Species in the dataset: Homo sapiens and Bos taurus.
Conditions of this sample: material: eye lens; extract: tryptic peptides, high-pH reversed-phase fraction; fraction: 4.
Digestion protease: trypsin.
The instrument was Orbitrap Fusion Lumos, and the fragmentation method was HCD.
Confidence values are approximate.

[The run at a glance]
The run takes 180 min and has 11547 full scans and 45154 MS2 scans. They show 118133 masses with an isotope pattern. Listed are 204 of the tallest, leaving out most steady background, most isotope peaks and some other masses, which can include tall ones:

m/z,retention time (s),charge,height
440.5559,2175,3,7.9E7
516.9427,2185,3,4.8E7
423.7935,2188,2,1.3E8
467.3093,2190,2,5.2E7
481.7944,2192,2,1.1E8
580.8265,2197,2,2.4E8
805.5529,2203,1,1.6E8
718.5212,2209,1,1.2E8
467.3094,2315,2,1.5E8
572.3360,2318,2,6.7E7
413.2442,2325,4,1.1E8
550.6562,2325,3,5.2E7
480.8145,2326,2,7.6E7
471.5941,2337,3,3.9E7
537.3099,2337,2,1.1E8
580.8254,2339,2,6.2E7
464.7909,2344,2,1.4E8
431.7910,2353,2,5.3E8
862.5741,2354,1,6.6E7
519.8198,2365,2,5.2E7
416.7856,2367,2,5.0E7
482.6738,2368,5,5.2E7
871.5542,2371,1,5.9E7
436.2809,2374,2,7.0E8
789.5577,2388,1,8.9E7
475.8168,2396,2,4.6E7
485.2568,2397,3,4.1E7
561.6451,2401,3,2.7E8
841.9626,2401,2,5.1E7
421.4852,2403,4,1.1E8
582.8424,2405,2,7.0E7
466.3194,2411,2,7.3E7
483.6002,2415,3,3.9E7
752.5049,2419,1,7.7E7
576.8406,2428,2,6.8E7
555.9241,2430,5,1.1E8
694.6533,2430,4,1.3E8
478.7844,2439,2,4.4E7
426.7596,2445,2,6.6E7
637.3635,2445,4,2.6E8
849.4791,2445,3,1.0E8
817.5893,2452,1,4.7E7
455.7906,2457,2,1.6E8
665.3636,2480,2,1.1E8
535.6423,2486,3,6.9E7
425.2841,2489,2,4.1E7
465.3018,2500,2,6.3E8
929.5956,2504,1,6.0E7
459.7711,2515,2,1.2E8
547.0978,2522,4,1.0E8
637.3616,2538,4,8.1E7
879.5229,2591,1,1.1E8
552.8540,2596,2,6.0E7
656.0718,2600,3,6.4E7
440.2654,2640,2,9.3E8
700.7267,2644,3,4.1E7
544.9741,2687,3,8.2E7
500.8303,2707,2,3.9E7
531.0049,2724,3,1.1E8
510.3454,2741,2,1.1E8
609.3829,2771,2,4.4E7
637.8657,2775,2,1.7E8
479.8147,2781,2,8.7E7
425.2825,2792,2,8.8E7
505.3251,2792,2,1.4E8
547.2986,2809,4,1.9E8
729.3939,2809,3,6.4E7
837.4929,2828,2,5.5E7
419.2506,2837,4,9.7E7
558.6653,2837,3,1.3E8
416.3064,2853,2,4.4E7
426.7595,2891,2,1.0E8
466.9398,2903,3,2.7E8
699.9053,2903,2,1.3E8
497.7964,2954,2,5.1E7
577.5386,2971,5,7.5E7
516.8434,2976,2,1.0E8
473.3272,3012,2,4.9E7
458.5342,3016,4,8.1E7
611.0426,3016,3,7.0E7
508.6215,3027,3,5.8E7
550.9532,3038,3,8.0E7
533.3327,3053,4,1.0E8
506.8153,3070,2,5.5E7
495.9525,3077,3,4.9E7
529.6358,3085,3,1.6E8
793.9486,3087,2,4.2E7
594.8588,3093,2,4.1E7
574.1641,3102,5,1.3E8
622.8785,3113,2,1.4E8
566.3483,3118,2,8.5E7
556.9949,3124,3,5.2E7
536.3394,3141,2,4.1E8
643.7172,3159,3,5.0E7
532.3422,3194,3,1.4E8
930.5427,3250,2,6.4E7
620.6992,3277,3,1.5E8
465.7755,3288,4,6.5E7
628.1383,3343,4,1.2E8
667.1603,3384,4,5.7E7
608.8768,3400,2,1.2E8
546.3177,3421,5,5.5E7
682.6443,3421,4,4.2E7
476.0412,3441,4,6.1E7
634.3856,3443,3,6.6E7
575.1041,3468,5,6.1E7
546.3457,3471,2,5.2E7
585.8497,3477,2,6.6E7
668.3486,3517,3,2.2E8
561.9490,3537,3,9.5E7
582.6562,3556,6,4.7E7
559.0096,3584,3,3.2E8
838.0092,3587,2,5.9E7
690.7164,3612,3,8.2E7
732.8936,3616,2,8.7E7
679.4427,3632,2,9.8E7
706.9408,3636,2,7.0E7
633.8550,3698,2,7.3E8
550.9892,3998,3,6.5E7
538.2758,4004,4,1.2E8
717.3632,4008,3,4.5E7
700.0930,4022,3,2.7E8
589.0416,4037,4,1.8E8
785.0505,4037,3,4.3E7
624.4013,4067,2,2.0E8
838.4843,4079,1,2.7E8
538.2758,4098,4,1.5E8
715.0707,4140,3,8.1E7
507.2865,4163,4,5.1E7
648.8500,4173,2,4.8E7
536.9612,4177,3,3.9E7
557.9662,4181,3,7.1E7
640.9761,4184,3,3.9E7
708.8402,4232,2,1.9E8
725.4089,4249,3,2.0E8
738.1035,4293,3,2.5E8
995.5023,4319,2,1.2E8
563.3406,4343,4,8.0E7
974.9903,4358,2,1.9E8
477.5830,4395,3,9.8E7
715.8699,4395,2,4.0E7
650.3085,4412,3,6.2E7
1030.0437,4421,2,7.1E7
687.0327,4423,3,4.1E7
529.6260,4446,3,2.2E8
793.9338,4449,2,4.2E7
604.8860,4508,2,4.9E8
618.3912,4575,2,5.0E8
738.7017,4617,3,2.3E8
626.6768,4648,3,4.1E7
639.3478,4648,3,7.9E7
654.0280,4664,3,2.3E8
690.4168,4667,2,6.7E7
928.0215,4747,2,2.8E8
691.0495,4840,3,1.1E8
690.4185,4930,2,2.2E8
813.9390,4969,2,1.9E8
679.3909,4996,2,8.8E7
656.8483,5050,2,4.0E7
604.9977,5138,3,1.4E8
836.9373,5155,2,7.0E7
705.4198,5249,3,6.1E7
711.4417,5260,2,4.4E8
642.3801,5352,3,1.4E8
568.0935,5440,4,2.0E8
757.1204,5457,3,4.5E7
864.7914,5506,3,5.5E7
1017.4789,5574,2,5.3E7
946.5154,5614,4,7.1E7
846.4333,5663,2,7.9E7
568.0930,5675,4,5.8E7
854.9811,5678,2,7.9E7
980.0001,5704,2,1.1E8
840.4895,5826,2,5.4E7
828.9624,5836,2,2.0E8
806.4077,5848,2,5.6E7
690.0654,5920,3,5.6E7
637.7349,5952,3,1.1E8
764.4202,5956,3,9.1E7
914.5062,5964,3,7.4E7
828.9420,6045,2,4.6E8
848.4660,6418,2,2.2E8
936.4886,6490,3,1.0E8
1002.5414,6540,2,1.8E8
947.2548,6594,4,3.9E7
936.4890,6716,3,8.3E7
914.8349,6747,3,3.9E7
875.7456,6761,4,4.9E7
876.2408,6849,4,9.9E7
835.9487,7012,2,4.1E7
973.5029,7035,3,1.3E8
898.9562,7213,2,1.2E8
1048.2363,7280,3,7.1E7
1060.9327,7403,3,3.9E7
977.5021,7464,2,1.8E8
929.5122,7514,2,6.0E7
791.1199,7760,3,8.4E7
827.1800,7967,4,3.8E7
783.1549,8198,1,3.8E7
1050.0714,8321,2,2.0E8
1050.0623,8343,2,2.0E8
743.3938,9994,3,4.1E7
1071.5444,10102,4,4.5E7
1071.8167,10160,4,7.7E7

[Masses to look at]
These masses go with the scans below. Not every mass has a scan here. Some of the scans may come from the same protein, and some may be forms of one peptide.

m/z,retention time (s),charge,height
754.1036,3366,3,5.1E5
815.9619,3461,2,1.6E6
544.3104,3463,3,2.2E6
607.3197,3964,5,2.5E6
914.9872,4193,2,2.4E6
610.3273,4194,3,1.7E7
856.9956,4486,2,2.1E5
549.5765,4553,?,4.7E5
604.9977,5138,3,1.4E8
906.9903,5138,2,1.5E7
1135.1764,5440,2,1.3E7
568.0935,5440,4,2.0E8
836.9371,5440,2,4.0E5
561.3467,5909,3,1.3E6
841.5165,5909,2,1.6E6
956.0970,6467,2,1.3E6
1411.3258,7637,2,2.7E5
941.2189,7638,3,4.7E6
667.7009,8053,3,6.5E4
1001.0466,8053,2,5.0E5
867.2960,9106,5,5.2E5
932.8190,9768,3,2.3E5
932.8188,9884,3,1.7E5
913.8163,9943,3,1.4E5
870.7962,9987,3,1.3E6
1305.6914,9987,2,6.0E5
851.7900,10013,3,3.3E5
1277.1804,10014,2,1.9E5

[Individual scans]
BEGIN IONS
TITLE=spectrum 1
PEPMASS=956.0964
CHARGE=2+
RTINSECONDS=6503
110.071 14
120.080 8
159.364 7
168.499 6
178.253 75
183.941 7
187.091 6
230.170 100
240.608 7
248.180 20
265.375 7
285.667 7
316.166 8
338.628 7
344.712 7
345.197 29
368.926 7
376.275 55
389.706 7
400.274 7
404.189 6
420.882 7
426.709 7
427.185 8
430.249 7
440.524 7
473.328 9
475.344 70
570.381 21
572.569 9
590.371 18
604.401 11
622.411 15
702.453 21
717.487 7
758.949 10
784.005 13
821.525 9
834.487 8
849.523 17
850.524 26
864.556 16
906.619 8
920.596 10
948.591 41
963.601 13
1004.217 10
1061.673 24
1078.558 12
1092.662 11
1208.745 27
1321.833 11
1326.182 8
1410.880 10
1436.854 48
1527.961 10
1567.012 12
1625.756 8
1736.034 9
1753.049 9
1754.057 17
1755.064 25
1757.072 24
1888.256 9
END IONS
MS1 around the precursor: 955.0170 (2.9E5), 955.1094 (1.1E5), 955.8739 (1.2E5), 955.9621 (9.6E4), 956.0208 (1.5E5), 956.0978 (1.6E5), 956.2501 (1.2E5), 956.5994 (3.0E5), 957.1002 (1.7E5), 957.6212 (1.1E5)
Candidates, best first: {"(+229.16)-DK(+229.16)FVIFLDVK(+229.16)": "almost certain, 99%"}
Matched peaks: immonium F at 120.080, cleaved tag at 230.170, b1 at 345.197, y1 at 376.275, y2 at 475.344, y3 at 590.371, internal K(+229.16)FV at 604.401, b2 at 702.453, internal K(+229.16)FVI at 717.487, y9²⁺ at 784.005, a3 at 821.525, b3 at 849.523, y5 at 850.524, a4 at 920.596, b4 at 948.591, y6 at 963.601, b5 at 1061.673, b6 at 1208.745, b7 at 1321.833, b8 at 1436.854, y9 at 1567.012

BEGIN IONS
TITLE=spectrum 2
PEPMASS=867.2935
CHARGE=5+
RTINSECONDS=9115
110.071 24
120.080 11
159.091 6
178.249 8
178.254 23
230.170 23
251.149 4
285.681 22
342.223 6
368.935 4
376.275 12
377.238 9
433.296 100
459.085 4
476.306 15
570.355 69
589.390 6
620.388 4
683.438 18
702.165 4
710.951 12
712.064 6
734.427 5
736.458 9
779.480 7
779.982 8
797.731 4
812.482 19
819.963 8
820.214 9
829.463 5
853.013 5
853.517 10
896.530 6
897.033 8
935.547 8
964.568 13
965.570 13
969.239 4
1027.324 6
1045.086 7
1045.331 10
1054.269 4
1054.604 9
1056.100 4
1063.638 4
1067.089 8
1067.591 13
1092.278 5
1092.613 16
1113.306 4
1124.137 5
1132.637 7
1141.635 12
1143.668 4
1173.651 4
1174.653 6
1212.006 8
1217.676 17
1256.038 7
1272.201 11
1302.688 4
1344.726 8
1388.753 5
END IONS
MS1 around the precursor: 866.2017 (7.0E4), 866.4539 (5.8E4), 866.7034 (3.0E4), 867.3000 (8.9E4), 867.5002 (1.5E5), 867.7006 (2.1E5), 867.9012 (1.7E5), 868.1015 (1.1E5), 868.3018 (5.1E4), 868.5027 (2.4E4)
Candidates, best first: {"(+229.16)-FVIFLDVK(+229.16)HFSPEDLTVK(+229.16)VQEDFVEIHGK(+229.16)": "almost certain, 99%"}
Matched peaks: immonium H at 110.071, immonium F at 120.080, cleaved tag at 230.170, internal IH at 251.149, y3²⁺ at 285.681, y4²⁺ at 342.223, y1 at 376.275, b1 at 377.238, y2 at 433.296, b2 at 476.306, y3 at 570.355, b3 at 589.390, y4 at 683.438, b8²⁺ at 710.951, b4 at 736.458, b9²⁺ at 779.480, b9²⁺ M+1 at 779.982, y5 at 812.482, b10²⁺ at 853.013, b10²⁺ M+1 at 853.517, b11²⁺ at 896.530, b11²⁺ M+1 at 897.033, b6 at 964.568, b6 M+1 at 965.570, b7 at 1063.638, b14²⁺ at 1067.089, b14²⁺ M+1 at 1067.591, b22³⁺ at 1092.278, b22³⁺ M+1 at 1092.613, y8 at 1173.651, y9 at 1302.688

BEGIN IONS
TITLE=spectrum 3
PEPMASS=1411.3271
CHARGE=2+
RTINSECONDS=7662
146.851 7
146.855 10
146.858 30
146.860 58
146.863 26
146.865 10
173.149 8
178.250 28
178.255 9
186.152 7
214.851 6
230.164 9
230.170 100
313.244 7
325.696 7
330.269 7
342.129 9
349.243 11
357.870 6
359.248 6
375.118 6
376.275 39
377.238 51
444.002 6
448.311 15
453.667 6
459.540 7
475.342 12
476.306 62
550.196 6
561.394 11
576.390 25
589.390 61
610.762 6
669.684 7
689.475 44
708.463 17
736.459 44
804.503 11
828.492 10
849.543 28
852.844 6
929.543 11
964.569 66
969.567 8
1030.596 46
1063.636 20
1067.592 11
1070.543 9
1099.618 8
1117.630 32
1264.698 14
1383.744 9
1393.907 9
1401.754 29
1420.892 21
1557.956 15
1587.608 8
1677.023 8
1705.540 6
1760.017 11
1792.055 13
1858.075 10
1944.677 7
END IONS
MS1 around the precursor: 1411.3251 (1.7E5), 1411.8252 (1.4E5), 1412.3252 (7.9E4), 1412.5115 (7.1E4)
Compared with scan 2, this peptide measures about 1510.79 Da lighter. The peaks in common include scan 2's b1, b2, b3, b4, b6, b7 and y1.
Candidates, best first: {"(+229.16)-FVIFLDVK(+229.16)HFSPEDLTVK(+229.16)": "almost certain, 99%"}
Matched peaks: cleaved tag at 230.170, internal PED at 342.129, a1 at 349.243, y1-NH3 at 359.248, y1 at 376.275, b1 at 377.238, a2 at 448.311, y2 at 475.342, b2 at 476.306, a3 at 561.394, y3 at 576.390, b3 at 589.390, y4 at 689.475, a4 at 708.463, b4 at 736.459, y5 at 804.503, b5 at 849.543, y12²⁺ at 929.543, b6 at 964.569, y7 at 1030.596, b7 at 1063.636, y8-H2O at 1099.618, y8 at 1117.630, y9 at 1264.698, y10-H2O at 1383.744, y10 at 1401.754, b8 at 1420.892, b9 at 1557.956, b11 at 1792.055, y12 at 1858.075

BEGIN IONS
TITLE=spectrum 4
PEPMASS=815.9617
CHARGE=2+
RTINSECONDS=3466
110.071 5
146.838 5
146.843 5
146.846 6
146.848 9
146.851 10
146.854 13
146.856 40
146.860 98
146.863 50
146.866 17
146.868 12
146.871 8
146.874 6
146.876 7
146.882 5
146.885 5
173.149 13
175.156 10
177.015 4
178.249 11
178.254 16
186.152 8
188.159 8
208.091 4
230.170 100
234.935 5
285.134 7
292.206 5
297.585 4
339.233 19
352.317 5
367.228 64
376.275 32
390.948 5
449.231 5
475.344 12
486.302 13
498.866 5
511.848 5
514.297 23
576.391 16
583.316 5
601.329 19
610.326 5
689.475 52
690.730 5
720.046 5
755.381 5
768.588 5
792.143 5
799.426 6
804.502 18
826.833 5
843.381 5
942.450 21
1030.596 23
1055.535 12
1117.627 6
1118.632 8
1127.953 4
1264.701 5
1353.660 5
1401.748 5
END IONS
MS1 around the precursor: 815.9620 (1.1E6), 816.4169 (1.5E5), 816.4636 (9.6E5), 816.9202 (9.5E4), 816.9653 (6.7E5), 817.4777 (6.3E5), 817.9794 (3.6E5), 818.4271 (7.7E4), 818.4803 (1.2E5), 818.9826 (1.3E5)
Against scan 3, this peptide measures about 1190.73 Da lighter. Recurring here: that scan's y1, y2, y3, y4, y5, y7, y8 and y9. Moved by the same mass: scan 3's b9 to 367.228 (b1 here), b11 to 601.329 (b3 here).
Candidates, best first: {"(+229.16)-HFSPEDLTVK(+229.16)": "almost certain, 99%"}
Matched peaks: immonium H at 110.071, cleaved tag at 230.170, a1 at 339.233, b1 at 367.228, y1 at 376.275, y2 at 475.344, a2 at 486.302, b2 at 514.297, y3 at 576.391, b3-H2O at 583.316, b3 at 601.329, y4 at 689.475, y5 at 804.502, b6 at 942.450, y7 at 1030.596, b7 at 1055.535, y8 at 1117.627, y8 M+1 at 1118.632, y9 at 1264.701

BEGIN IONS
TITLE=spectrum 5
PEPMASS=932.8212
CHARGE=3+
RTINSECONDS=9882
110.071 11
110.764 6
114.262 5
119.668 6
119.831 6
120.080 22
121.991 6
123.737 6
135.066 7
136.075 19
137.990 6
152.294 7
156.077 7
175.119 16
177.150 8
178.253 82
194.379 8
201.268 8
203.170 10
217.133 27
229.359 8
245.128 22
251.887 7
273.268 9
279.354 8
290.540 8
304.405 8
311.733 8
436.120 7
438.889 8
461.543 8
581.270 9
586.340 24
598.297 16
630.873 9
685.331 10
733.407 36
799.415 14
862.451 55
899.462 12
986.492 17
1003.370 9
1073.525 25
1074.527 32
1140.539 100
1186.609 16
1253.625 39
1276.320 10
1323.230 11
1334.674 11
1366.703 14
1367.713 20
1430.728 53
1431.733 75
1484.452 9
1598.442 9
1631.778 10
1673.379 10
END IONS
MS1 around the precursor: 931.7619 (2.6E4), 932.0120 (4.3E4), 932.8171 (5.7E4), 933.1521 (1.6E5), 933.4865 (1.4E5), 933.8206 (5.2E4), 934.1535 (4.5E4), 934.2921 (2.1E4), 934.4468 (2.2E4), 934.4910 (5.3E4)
Candidates, best first: {"(+229.16)-GEGLFEYDLLPFLSSTISPYYR": "highly likely, 90%"}
Matched peaks: immonium F at 120.080, immonium Y at 136.075, y1 at 175.119, internal PF-CO at 217.133, internal PF at 245.128, y4-NH3 at 581.270, b4 at 586.340, y4 at 598.297, y5 at 685.331, b5 at 733.407, b6 at 862.451, y7 at 899.462, y8 at 986.492, y9 at 1073.525, y9 M+1 at 1074.527, b8 at 1140.539, y10 at 1186.609, b9 at 1253.625, b10 at 1366.703, b10 M+1 at 1367.713, y12 at 1430.728, y12 M+1 at 1431.733

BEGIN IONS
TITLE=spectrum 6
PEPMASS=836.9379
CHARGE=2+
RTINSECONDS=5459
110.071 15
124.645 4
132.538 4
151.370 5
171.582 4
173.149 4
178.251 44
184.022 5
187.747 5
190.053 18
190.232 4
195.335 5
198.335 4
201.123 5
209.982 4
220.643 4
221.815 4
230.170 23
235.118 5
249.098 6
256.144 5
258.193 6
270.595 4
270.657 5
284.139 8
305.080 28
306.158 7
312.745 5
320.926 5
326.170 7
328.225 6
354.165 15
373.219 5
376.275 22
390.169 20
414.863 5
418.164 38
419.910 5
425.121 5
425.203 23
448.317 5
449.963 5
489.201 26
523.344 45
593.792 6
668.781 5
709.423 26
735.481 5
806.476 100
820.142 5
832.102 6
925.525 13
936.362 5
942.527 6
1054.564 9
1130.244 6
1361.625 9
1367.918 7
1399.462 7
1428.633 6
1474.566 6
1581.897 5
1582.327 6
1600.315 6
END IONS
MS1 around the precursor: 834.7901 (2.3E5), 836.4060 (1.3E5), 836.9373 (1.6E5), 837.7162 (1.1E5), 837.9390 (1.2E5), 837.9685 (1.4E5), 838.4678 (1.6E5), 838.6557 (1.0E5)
Candidates, best first: {"(+42.01)-M(+15.99)DIAIQHPWFK(+229.16)": "almost certain, 99%"}
Matched peaks: immonium H at 110.071, b1 at 190.053, cleaved tag at 230.170, internal HP at 235.118, internal PW-CO at 256.144, internal PW at 284.139, b2 at 305.080, b3-CH4SO at 354.165, y1 at 376.275, a3 at 390.169, b3 at 418.164, b7-H2O²⁺ at 425.203, b4 at 489.201, y2 at 523.344, y3 at 709.423, y4 at 806.476, y6-NH3 at 1054.564

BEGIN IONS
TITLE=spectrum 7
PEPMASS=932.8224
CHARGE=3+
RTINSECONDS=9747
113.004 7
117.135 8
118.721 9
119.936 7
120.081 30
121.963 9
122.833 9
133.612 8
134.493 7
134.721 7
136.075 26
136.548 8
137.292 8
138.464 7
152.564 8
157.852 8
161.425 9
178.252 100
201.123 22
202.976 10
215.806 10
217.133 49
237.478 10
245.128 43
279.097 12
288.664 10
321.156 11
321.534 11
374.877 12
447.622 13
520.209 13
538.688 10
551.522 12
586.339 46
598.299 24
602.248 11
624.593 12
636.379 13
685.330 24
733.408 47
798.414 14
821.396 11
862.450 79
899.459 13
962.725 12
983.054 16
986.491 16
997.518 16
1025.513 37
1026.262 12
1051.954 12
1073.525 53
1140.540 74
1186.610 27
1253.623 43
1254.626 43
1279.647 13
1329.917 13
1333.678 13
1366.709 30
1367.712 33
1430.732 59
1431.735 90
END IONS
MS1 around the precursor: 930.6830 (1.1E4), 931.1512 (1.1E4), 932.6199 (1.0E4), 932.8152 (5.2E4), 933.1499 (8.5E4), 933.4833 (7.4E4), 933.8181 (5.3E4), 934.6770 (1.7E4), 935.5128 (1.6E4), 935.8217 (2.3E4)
The same precursor as scan 5, but 2 min earlier. Recurring here: that scan's b10, y4, y5, y7, y8, y9, y10 and y12.
Candidates, best first: {"(+229.16)-GEGLFEYDLLPFLSSTISPYYR": "highly likely, 90%"}
Matched peaks: immonium F at 120.081, immonium Y at 136.075, internal LS at 201.123, internal PF-CO at 217.133, internal PF at 245.128, internal YD at 279.097, y2-NH3 at 321.156, b4 at 586.339, y4 at 598.299, y5 at 685.330, b5 at 733.408, y6 at 798.414, b6 at 862.450, y7 at 899.459, y8 at 986.491, a7 at 997.518, b7 at 1025.513, y9 at 1073.525, b8 at 1140.540, y10 at 1186.610, b9 at 1253.623, b9 M+1 at 1254.626, y11 at 1333.678, b10 at 1366.709, b10 M+1 at 1367.712, y12 at 1430.732, y12 M+1 at 1431.735

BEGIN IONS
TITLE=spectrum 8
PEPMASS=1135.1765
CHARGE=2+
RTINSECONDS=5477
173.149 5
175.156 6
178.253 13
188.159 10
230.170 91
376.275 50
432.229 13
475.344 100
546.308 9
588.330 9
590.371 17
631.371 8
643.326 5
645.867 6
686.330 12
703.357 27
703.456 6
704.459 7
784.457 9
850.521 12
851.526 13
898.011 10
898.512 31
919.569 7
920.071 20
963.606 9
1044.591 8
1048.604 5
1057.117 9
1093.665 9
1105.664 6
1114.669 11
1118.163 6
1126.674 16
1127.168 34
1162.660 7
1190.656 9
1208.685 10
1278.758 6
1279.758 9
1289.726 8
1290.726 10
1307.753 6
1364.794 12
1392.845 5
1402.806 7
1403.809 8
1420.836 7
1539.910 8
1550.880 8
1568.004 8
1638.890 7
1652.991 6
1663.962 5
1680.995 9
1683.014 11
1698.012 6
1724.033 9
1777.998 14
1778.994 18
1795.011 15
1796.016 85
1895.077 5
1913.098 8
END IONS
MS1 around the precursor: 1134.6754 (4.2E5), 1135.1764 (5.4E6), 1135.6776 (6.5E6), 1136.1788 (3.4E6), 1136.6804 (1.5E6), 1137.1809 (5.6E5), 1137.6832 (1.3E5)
Against scan 1, this peptide measures about 358.16 Da heavier. The peaks in common include scan 1's y1, y2, y3, y5 and y6. Moved by the same mass: scan 1's b1 to 703.357 (b4 here), b8 to 1795.011 (b11 here).
Candidates, best first: {"(+229.16)-SDRDK(+229.16)FVIFLDVK(+229.16)": "almost certain, 99%"}
Matched peaks: cleaved tag at 230.170, y1 at 376.275, b2 at 432.229, y2 at 475.344, b3 at 588.330, y3 at 590.371, b4-NH3 at 686.330, b4 at 703.357, y4 at 703.456, y5 at 850.521, b11²⁺ at 898.011, y11²⁺ at 919.569, y6 at 963.606, p-NH3²⁺ at 1126.674, p-NH3²⁺ M+1 at 1127.168, b6-NH3 at 1190.656, b7-NH3 at 1289.726, b7-NH3 M+1 at 1290.726, b8-NH3 at 1402.806, b8-NH3 M+1 at 1403.809, b11-NH3 at 1777.998, b11-NH3 M+1 at 1778.994, b11 at 1795.011

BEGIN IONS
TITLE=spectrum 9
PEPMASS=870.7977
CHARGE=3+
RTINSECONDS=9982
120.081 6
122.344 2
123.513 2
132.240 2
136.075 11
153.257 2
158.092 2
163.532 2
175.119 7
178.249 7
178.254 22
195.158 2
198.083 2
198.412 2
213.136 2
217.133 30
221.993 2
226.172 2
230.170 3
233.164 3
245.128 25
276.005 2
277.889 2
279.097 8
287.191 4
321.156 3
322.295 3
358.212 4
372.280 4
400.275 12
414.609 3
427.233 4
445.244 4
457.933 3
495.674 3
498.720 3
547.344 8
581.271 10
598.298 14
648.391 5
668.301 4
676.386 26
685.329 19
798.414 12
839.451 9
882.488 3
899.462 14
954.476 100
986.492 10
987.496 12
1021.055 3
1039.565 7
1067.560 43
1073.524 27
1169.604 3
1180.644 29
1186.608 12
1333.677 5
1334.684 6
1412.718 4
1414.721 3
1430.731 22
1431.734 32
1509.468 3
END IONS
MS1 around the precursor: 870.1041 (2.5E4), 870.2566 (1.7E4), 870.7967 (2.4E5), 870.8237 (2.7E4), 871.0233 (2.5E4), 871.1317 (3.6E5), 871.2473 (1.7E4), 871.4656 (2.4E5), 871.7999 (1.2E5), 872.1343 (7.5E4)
Relative to scan 5, the neutral mass is about 186.07 Da lighter. Shared peaks include that scan's y1, y4, y5, y7, y8, y9, y10 and y12. Shifted by that mass: scan 5's b4 to 400.275 (b2 here), b5 to 547.344 (b3 here), b6 to 676.386 (b4 here), b8 to 954.476 (b6 here), b9 to 1067.560 (b7 here).
Candidates, best first: {"(+229.16)-GLFEYDLLPFLSSTISPYYR": "almost certain, 99%"}
Matched peaks: immonium F at 120.081, immonium Y at 136.075, y1-NH3 at 158.092, y1 at 175.119, internal PF-CO at 217.133, cleaved tag at 230.170, internal PF at 245.128, internal YD at 279.097, b1 at 287.191, y2-NH3 at 321.156, internal LPF at 358.212, a2 at 372.280, b2 at 400.275, internal PFLS at 445.244, b3 at 547.344, y4-NH3 at 581.271, y4 at 598.298, a4 at 648.391, y5-NH3 at 668.301, b4 at 676.386, y5 at 685.329, y6 at 798.414, b5 at 839.451, y7 at 899.462, b6 at 954.476, y8 at 986.492, y8 M+1 at 987.496, a7 at 1039.565, b7 at 1067.560, y9 at 1073.524, b8 at 1180.644, y10 at 1186.608, y11 at 1333.677, y11 M+1 at 1334.684, y12-H2O at 1412.718, y12 at 1430.731, y12 M+1 at 1431.734

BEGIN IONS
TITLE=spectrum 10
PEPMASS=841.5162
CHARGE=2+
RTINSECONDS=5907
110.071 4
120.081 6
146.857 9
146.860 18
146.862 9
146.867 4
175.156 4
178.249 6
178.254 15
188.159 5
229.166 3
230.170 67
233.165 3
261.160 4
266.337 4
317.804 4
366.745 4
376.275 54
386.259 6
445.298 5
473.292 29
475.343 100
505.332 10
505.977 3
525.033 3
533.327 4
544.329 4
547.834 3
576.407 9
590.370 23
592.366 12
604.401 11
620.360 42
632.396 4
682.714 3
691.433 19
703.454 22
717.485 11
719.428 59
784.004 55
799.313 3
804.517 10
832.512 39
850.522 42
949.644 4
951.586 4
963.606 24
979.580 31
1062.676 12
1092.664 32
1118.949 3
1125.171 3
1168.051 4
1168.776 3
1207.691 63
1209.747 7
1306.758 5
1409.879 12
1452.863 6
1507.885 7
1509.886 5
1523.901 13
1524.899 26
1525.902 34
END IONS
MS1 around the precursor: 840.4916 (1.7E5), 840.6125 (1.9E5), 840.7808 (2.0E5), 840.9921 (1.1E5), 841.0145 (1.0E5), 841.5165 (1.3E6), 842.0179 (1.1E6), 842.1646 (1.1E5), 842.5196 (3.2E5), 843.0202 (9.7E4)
Against scan 1, this peptide measures about 229.16 Da lighter. Recurring here: that scan's y1, y2, y3, y5, y6 and y9²⁺. Moved by the same mass: that scan's b2 to 473.292, b3 to 620.360, b4 to 719.428, b5 to 832.512, b6 to 979.580.
Candidates, best first: {"DK(+229.16)FVIFLDVK(+229.16)": "almost certain, 99%"}
Matched peaks: immonium F at 120.081, cleaved tag at 230.170, internal IF-CO at 233.165, internal IF at 261.160, y1 at 376.275, a2 at 445.298, b2 at 473.292, y2 at 475.343, internal K(+229.16)F at 505.332, y3 at 590.370, a3 at 592.366, internal K(+229.16)FV at 604.401, b3 at 620.360, a4 at 691.433, y4 at 703.454, internal K(+229.16)FVI at 717.485, b4 at 719.428, y9²⁺ at 784.004, a5 at 804.517, b5 at 832.512, y5 at 850.522, a6 at 951.586, y6 at 963.606, b6 at 979.580, y7 at 1062.676, b7 at 1092.664, b8 at 1207.691, y8 at 1209.747, b9 at 1306.758

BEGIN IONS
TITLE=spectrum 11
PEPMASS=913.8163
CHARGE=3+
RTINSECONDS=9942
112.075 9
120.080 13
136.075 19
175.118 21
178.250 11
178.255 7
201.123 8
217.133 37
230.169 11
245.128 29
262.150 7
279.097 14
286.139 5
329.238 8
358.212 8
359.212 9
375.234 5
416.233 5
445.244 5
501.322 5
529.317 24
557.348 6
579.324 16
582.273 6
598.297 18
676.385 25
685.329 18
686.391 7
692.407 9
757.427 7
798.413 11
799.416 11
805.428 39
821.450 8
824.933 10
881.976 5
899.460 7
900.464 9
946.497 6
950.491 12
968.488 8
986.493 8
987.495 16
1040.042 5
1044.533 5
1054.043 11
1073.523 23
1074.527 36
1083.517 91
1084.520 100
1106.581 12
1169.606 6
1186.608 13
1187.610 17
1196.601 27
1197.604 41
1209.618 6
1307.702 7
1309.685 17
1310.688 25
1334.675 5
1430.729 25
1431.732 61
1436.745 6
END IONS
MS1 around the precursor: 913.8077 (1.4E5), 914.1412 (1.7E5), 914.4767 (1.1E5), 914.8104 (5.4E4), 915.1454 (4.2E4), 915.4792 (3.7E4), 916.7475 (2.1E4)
Against scan 5, the neutral mass is about 57.01 Da lighter. Shared peaks include that scan's y1, y4, y5, y7, y8, y9, y10 and y12. Shifted by that mass: scan 5's b4 to 529.317 (b3 here), b5 to 676.385 (b4 here), b6 to 805.428 (b5 here), b8 to 1083.517 (b7 here), b9 to 1196.601 (b8 here).
Candidates, best first: {"(+229.16)-EGLFEYDLLPFLSSTISPYYR": "highly likely, 90%"}
Matched peaks: immonium F at 120.080, immonium Y at 136.075, y1 at 175.118, internal LS at 201.123, internal PF-CO at 217.133, cleaved tag at 230.169, internal PF at 245.128, internal YD at 279.097, internal LPF at 358.212, b1 at 359.212, b2 at 416.233, internal PFLS at 445.244, a3 at 501.322, b3 at 529.317, y4 at 598.297, b4 at 676.385, y5 at 685.329, y6 at 798.413, b5 at 805.428, y7 at 899.460, b6 at 968.488, y8 at 986.493, y9 at 1073.523, b7 at 1083.517, b7 M+1 at 1084.520, y10 at 1186.608, y10 M+1 at 1187.610, b8 at 1196.601, b9 at 1309.685, b9 M+1 at 1310.688, y12 at 1430.729

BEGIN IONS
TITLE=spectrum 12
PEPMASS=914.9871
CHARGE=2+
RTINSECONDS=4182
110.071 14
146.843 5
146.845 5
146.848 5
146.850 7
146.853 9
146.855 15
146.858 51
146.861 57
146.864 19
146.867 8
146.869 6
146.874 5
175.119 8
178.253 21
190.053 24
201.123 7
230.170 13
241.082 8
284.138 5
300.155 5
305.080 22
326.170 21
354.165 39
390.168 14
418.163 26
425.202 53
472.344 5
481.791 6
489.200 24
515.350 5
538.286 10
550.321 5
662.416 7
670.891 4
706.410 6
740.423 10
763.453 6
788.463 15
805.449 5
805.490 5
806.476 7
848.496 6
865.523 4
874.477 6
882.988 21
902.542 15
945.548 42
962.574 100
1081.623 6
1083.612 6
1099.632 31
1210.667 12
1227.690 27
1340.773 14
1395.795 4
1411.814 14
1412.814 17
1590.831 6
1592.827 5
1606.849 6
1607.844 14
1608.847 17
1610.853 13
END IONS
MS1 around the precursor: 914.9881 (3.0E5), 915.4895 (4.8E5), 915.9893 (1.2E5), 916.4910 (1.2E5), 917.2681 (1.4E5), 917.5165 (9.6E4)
Relative to scan 6, this peptide measures about 156.10 Da heavier. Shared peaks include that scan's b1, b2, b3 and b4. Moved by the same mass: that scan's y3 to 865.523 (y4 here), y4 to 962.574 (y5 here).
Candidates, best first: {"(+42.01)-M(+15.99)DIAIQHPWFK(+229.16)R": "almost certain, 99%"}
Matched peaks: immonium H at 110.071, y1 at 175.119, b1 at 190.053, cleaved tag at 230.170, b2-CH4SO at 241.082, internal PW at 284.138, internal DIA at 300.155, b2 at 305.080, b3-CH4SO at 354.165, a3 at 390.168, b3 at 418.163, b7-H2O²⁺ at 425.202, b4 at 489.200, y2-NH3 at 515.350, b5-CH4SO at 538.286, y6²⁺ at 550.321, y3-NH3 at 662.416, y8²⁺ at 670.891, y9²⁺ at 706.410, internal PWFK(+229.16) at 788.463, y4-NH3 at 848.496, y4 at 865.523, p-CH4SO²⁺ at 882.988, y5-NH3 at 945.548, y5 at 962.574, y6 at 1099.632, y7-NH3 at 1210.667, y7 at 1227.690, y8 at 1340.773, y9 at 1411.814, y9 M+1 at 1412.814

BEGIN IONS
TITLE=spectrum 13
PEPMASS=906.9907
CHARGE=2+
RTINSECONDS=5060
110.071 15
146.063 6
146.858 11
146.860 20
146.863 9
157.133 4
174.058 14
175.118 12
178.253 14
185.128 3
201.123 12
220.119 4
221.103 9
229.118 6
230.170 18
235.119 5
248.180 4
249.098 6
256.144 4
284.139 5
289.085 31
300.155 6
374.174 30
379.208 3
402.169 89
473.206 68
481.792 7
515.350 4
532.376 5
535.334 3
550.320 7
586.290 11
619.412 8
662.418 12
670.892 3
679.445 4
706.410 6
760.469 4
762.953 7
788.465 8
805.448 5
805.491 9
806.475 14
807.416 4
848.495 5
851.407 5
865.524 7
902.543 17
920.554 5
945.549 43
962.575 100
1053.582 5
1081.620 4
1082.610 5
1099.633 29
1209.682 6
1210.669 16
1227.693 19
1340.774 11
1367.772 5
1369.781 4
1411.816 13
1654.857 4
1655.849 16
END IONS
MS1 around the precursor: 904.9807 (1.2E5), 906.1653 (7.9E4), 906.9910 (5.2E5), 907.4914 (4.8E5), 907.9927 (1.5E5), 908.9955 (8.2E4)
Compared with scan 12, the neutral mass is about 15.99 Da lighter. Shared peaks include that scan's y5, y6, y6²⁺, y7, y8, y8²⁺, y9 and y9²⁺. Moved by the same mass: scan 12's b1 to 174.058, b2 to 289.085, b3 to 402.169, b4 to 473.206.
Candidates, best first: {"(+42.01)-MDIAIQHPWFK(+229.16)R": "almost certain, 99%"}
Matched peaks: immonium H at 110.071, a1 at 146.063, internal IA-CO at 157.133, b1 at 174.058, y1 at 175.118, internal IA at 185.128, internal DI-CO at 201.123, internal DI at 229.118, cleaved tag at 230.170, internal HP at 235.119, internal PW-CO at 256.144, internal PW at 284.139, b2 at 289.085, internal DIA at 300.155, a3 at 374.174, internal IQH at 379.208, b3 at 402.169, b4 at 473.206, y2-NH3 at 515.350, y2 at 532.376, y6²⁺ at 550.320, b5 at 586.290, y3-NH3 at 662.418, y8²⁺ at 670.892, y3 at 679.445, y9²⁺ at 706.410, y10²⁺ at 762.953, internal PWFK(+229.16) at 788.465, y4-NH3 at 848.495, b7 at 851.407, y4 at 865.524, y5-NH3 at 945.549, y5 at 962.575, y6-NH3 at 1082.610, y6 at 1099.633, y7-NH3 at 1210.669, y7 at 1227.693, y8 at 1340.774, y9 at 1411.816

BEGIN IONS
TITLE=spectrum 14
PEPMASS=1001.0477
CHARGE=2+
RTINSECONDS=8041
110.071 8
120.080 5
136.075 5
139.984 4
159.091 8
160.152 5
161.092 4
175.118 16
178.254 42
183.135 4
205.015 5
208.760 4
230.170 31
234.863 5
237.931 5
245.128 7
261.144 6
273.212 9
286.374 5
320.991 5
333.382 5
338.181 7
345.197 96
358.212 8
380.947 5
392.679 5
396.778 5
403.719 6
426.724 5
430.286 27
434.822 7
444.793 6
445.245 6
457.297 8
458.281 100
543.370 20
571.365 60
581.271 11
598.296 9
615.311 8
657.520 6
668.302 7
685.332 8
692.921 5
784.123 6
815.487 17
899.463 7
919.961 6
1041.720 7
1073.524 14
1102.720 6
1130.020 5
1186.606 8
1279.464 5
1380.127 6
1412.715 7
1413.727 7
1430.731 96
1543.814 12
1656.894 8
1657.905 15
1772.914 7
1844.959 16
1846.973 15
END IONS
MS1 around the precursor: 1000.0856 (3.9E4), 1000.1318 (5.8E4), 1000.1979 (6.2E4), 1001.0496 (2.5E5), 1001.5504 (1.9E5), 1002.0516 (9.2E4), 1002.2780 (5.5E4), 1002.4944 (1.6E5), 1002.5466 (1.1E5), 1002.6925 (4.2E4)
Compared with scan 9, this peptide measures about 609.29 Da lighter. Shared peaks include that scan's y1, y4, y5, y7, y9, y10 and y12. Shifted by that mass: that scan's b7 to 458.281 (b2 here), b8 to 571.365 (b3 here).
Candidates, best first: {"(+229.16)-DLLPFLSSTISPYYR": "almost certain, 99%"}
Matched peaks: immonium F at 120.080, immonium Y at 136.075, y1 at 175.118, cleaved tag at 230.170, internal PF at 245.128, y2 at 338.181, b1 at 345.197, internal LPF at 358.212, a2 at 430.286, internal PFLS at 445.245, b2 at 458.281, a3 at 543.370, b3 at 571.365, y4-NH3 at 581.271, y4 at 598.296, y5-NH3 at 668.302, y5 at 685.332, b5 at 815.487, y7 at 899.463, y9 at 1073.524, y10 at 1186.606, y12-H2O at 1412.715, y12-H2O M+1 at 1413.727, y12 at 1430.731, y13 at 1543.814, y14 at 1656.894, y14 M+1 at 1657.905

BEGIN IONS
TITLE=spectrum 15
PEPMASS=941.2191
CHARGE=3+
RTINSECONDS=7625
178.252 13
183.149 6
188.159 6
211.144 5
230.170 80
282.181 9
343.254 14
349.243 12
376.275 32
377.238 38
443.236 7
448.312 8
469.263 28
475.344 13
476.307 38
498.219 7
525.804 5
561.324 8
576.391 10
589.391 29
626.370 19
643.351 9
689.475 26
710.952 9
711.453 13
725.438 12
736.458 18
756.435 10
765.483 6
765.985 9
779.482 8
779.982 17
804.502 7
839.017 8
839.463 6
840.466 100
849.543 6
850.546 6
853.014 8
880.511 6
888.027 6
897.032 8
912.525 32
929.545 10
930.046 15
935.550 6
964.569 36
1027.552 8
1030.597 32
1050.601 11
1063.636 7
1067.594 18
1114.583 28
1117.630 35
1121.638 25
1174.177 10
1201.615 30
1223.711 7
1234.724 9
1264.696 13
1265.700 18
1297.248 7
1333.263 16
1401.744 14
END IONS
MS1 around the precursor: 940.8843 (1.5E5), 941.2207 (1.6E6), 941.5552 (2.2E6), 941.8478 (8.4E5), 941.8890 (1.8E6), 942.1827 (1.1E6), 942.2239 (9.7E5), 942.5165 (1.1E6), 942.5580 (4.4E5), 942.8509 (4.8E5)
The same neutral mass as scan 3, at another charge. Shared peaks include that scan's y3, y4, y5, y7, y8, y9, y10 and y12²⁺.
Candidates, best first: {"(+229.16)-FVIFLDVK(+229.16)HFSPEDLTVK(+229.16)": "almost certain, 99%"}
Matched peaks: cleaved tag at 230.170, a1 at 349.243, y1 at 376.275, b1 at 377.238, a2 at 448.312, y2 at 475.344, b2 at 476.307, y3 at 576.391, b3 at 589.391, y4 at 689.475, b8²⁺ at 710.952, b8²⁺ M+1 at 711.453, b4 at 736.458, b9²⁺ at 779.482, y5 at 804.502, b5 at 849.543, b5 M+1 at 850.546, b10²⁺ at 853.014, y12²⁺ at 929.545, y12²⁺ M+1 at 930.046, p-NH3³⁺ at 935.550, b6 at 964.569, y7 at 1030.597, b7 at 1063.636, y8 at 1117.630, y9 at 1264.696, y9 M+1 at 1265.700, y10 at 1401.744

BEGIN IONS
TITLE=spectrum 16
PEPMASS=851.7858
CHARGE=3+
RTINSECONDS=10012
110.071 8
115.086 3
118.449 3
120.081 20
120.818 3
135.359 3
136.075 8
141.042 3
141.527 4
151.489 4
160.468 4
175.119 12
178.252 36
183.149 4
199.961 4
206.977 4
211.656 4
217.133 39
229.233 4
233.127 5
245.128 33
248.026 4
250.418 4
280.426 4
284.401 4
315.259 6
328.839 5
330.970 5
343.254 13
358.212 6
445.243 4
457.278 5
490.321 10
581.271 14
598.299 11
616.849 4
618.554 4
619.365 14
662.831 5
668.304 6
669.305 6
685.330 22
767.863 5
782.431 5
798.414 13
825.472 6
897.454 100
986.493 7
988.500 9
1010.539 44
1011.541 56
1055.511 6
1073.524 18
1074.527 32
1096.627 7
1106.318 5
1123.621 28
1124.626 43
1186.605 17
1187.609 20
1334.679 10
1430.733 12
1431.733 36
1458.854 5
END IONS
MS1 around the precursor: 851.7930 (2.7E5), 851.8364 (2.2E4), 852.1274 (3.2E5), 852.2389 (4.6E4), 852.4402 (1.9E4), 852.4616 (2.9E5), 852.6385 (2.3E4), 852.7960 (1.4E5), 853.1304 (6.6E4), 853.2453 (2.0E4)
Relative to scan 9, this peptide measures about 57.04 Da lighter. Shared peaks include scan 9's y1, y4, y5, y6, y8, y9, y10 and y12. Shifted by that mass: that scan's b3 to 490.321 (b2 here), b4 to 619.365 (b3 here), b5 to 782.431 (b4 here), b6 to 897.454 (b5 here), b7 to 1010.539 (b6 here).
Candidates, best first: {"(+229.16)-LFEYDLLPFLSSTISPYYR": "almost certain, 99%"}
Matched peaks: immonium F at 120.081, immonium Y at 136.075, y1 at 175.119, internal PF-CO at 217.133, internal PF at 245.128, a1 at 315.259, b1 at 343.254, internal LPF at 358.212, internal PFLS at 445.243, b2 at 490.321, y4-NH3 at 581.271, y4 at 598.299, b3 at 619.365, y5-NH3 at 668.304, y5 at 685.330, b4 at 782.431, y6 at 798.414, b5 at 897.454, y8 at 986.493, b6 at 1010.539, y9-H2O at 1055.511, y9 at 1073.524, b7 at 1123.621, y10 at 1186.605, y10 M+1 at 1187.609, y12 at 1430.733

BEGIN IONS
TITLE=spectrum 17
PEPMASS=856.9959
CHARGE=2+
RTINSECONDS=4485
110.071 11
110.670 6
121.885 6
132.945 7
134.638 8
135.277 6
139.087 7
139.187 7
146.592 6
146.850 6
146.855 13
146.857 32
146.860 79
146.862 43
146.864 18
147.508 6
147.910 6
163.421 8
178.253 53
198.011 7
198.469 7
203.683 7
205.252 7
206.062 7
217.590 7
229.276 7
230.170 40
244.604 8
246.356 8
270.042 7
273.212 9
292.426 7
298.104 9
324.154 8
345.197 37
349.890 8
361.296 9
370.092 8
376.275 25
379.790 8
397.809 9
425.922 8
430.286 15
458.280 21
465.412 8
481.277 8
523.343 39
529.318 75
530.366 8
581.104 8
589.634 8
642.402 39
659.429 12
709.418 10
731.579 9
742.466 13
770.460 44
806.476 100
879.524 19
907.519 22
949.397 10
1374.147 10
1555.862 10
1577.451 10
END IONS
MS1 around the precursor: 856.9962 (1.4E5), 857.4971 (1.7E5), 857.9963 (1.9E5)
Compared with scan 6, the neutral mass is about 40.12 Da heavier. Recurring here: that scan's y1, y2, y3 and y4. Shifted by that mass: that scan's b2 to 345.197 (b1 here), b3 to 458.280 (b2 here), b4 to 529.318 (b3 here).
Candidates, best first: {"(+229.16)-DIAIQHPWFK(+229.16)": "almost certain, 99%"}
Matched peaks: immonium H at 110.071, cleaved tag at 230.170, b1 at 345.197, y1 at 376.275, a2 at 430.286, b2 at 458.280, y2 at 523.343, b3 at 529.318, b4 at 642.402, y3 at 709.418, a5 at 742.466, b5 at 770.460, y4 at 806.476, a6 at 879.524, b6 at 907.519

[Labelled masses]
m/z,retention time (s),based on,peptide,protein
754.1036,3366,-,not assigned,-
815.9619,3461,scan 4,(+229.16)-HFSPEDLTVK(+229.16),CRYAA
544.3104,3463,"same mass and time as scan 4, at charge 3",(+229.16)-HFSPEDLTVK(+229.16),CRYAA
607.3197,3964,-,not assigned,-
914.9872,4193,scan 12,(+42.01)-M(+15.99)DIAIQHPWFK(+229.16)R,CRYAA
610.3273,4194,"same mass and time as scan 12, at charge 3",(+42.01)-M(+15.99)DIAIQHPWFK(+229.16)R,CRYAA
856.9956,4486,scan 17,(+229.16)-DIAIQHPWFK(+229.16),CRYAA
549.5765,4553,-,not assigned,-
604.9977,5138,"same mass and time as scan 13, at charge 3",(+42.01)-MDIAIQHPWFK(+229.16)R,CRYAA
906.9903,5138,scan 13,(+42.01)-MDIAIQHPWFK(+229.16)R,CRYAA
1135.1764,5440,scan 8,(+229.16)-SDRDK(+229.16)FVIFLDVK(+229.16),CRYAA
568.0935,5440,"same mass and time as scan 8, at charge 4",(+229.16)-SDRDK(+229.16)FVIFLDVK(+229.16),CRYAA
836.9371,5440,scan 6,(+42.01)-M(+15.99)DIAIQHPWFK(+229.16),CRYAA
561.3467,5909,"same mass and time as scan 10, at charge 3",DK(+229.16)FVIFLDVK(+229.16),CRYAA
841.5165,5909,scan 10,DK(+229.16)FVIFLDVK(+229.16),CRYAA
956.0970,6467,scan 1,(+229.16)-DK(+229.16)FVIFLDVK(+229.16),CRYAA
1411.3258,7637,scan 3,(+229.16)-FVIFLDVK(+229.16)HFSPEDLTVK(+229.16),CRYAA
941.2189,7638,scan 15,(+229.16)-FVIFLDVK(+229.16)HFSPEDLTVK(+229.16),CRYAA
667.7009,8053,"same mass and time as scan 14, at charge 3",(+229.16)-DLLPFLSSTISPYYR,CRYAA
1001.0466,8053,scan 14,(+229.16)-DLLPFLSSTISPYYR,CRYAA
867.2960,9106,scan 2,(+229.16)-FVIFLDVK(+229.16)HFSPEDLTVK(+229.16)VQEDFVEIHGK(+229.16),CRYAA
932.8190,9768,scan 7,(+229.16)-GEGLFEYDLLPFLSSTISPYYR,CRYAA
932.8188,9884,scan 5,(+229.16)-GEGLFEYDLLPFLSSTISPYYR,CRYAA
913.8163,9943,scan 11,(+229.16)-EGLFEYDLLPFLSSTISPYYR,CRYAA
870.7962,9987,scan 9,(+229.16)-GLFEYDLLPFLSSTISPYYR,CRYAA
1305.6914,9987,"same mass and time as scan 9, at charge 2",(+229.16)-GLFEYDLLPFLSSTISPYYR,CRYAA
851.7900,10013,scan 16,(+229.16)-LFEYDLLPFLSSTISPYYR,CRYAA
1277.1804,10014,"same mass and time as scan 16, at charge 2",(+229.16)-LFEYDLLPFLSSTISPYYR,CRYAA

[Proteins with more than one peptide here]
- Scans 1, 2, 3, 4, 5, 6, 7, 8, 9, 10, 11, 12, 13, 14, 15, 16 and 17: 13 peptides of Alpha-crystallin A chain (CRYAA, P02470). These scans cover residues 1-12, 28-49 and 66-99 of its 173 residues.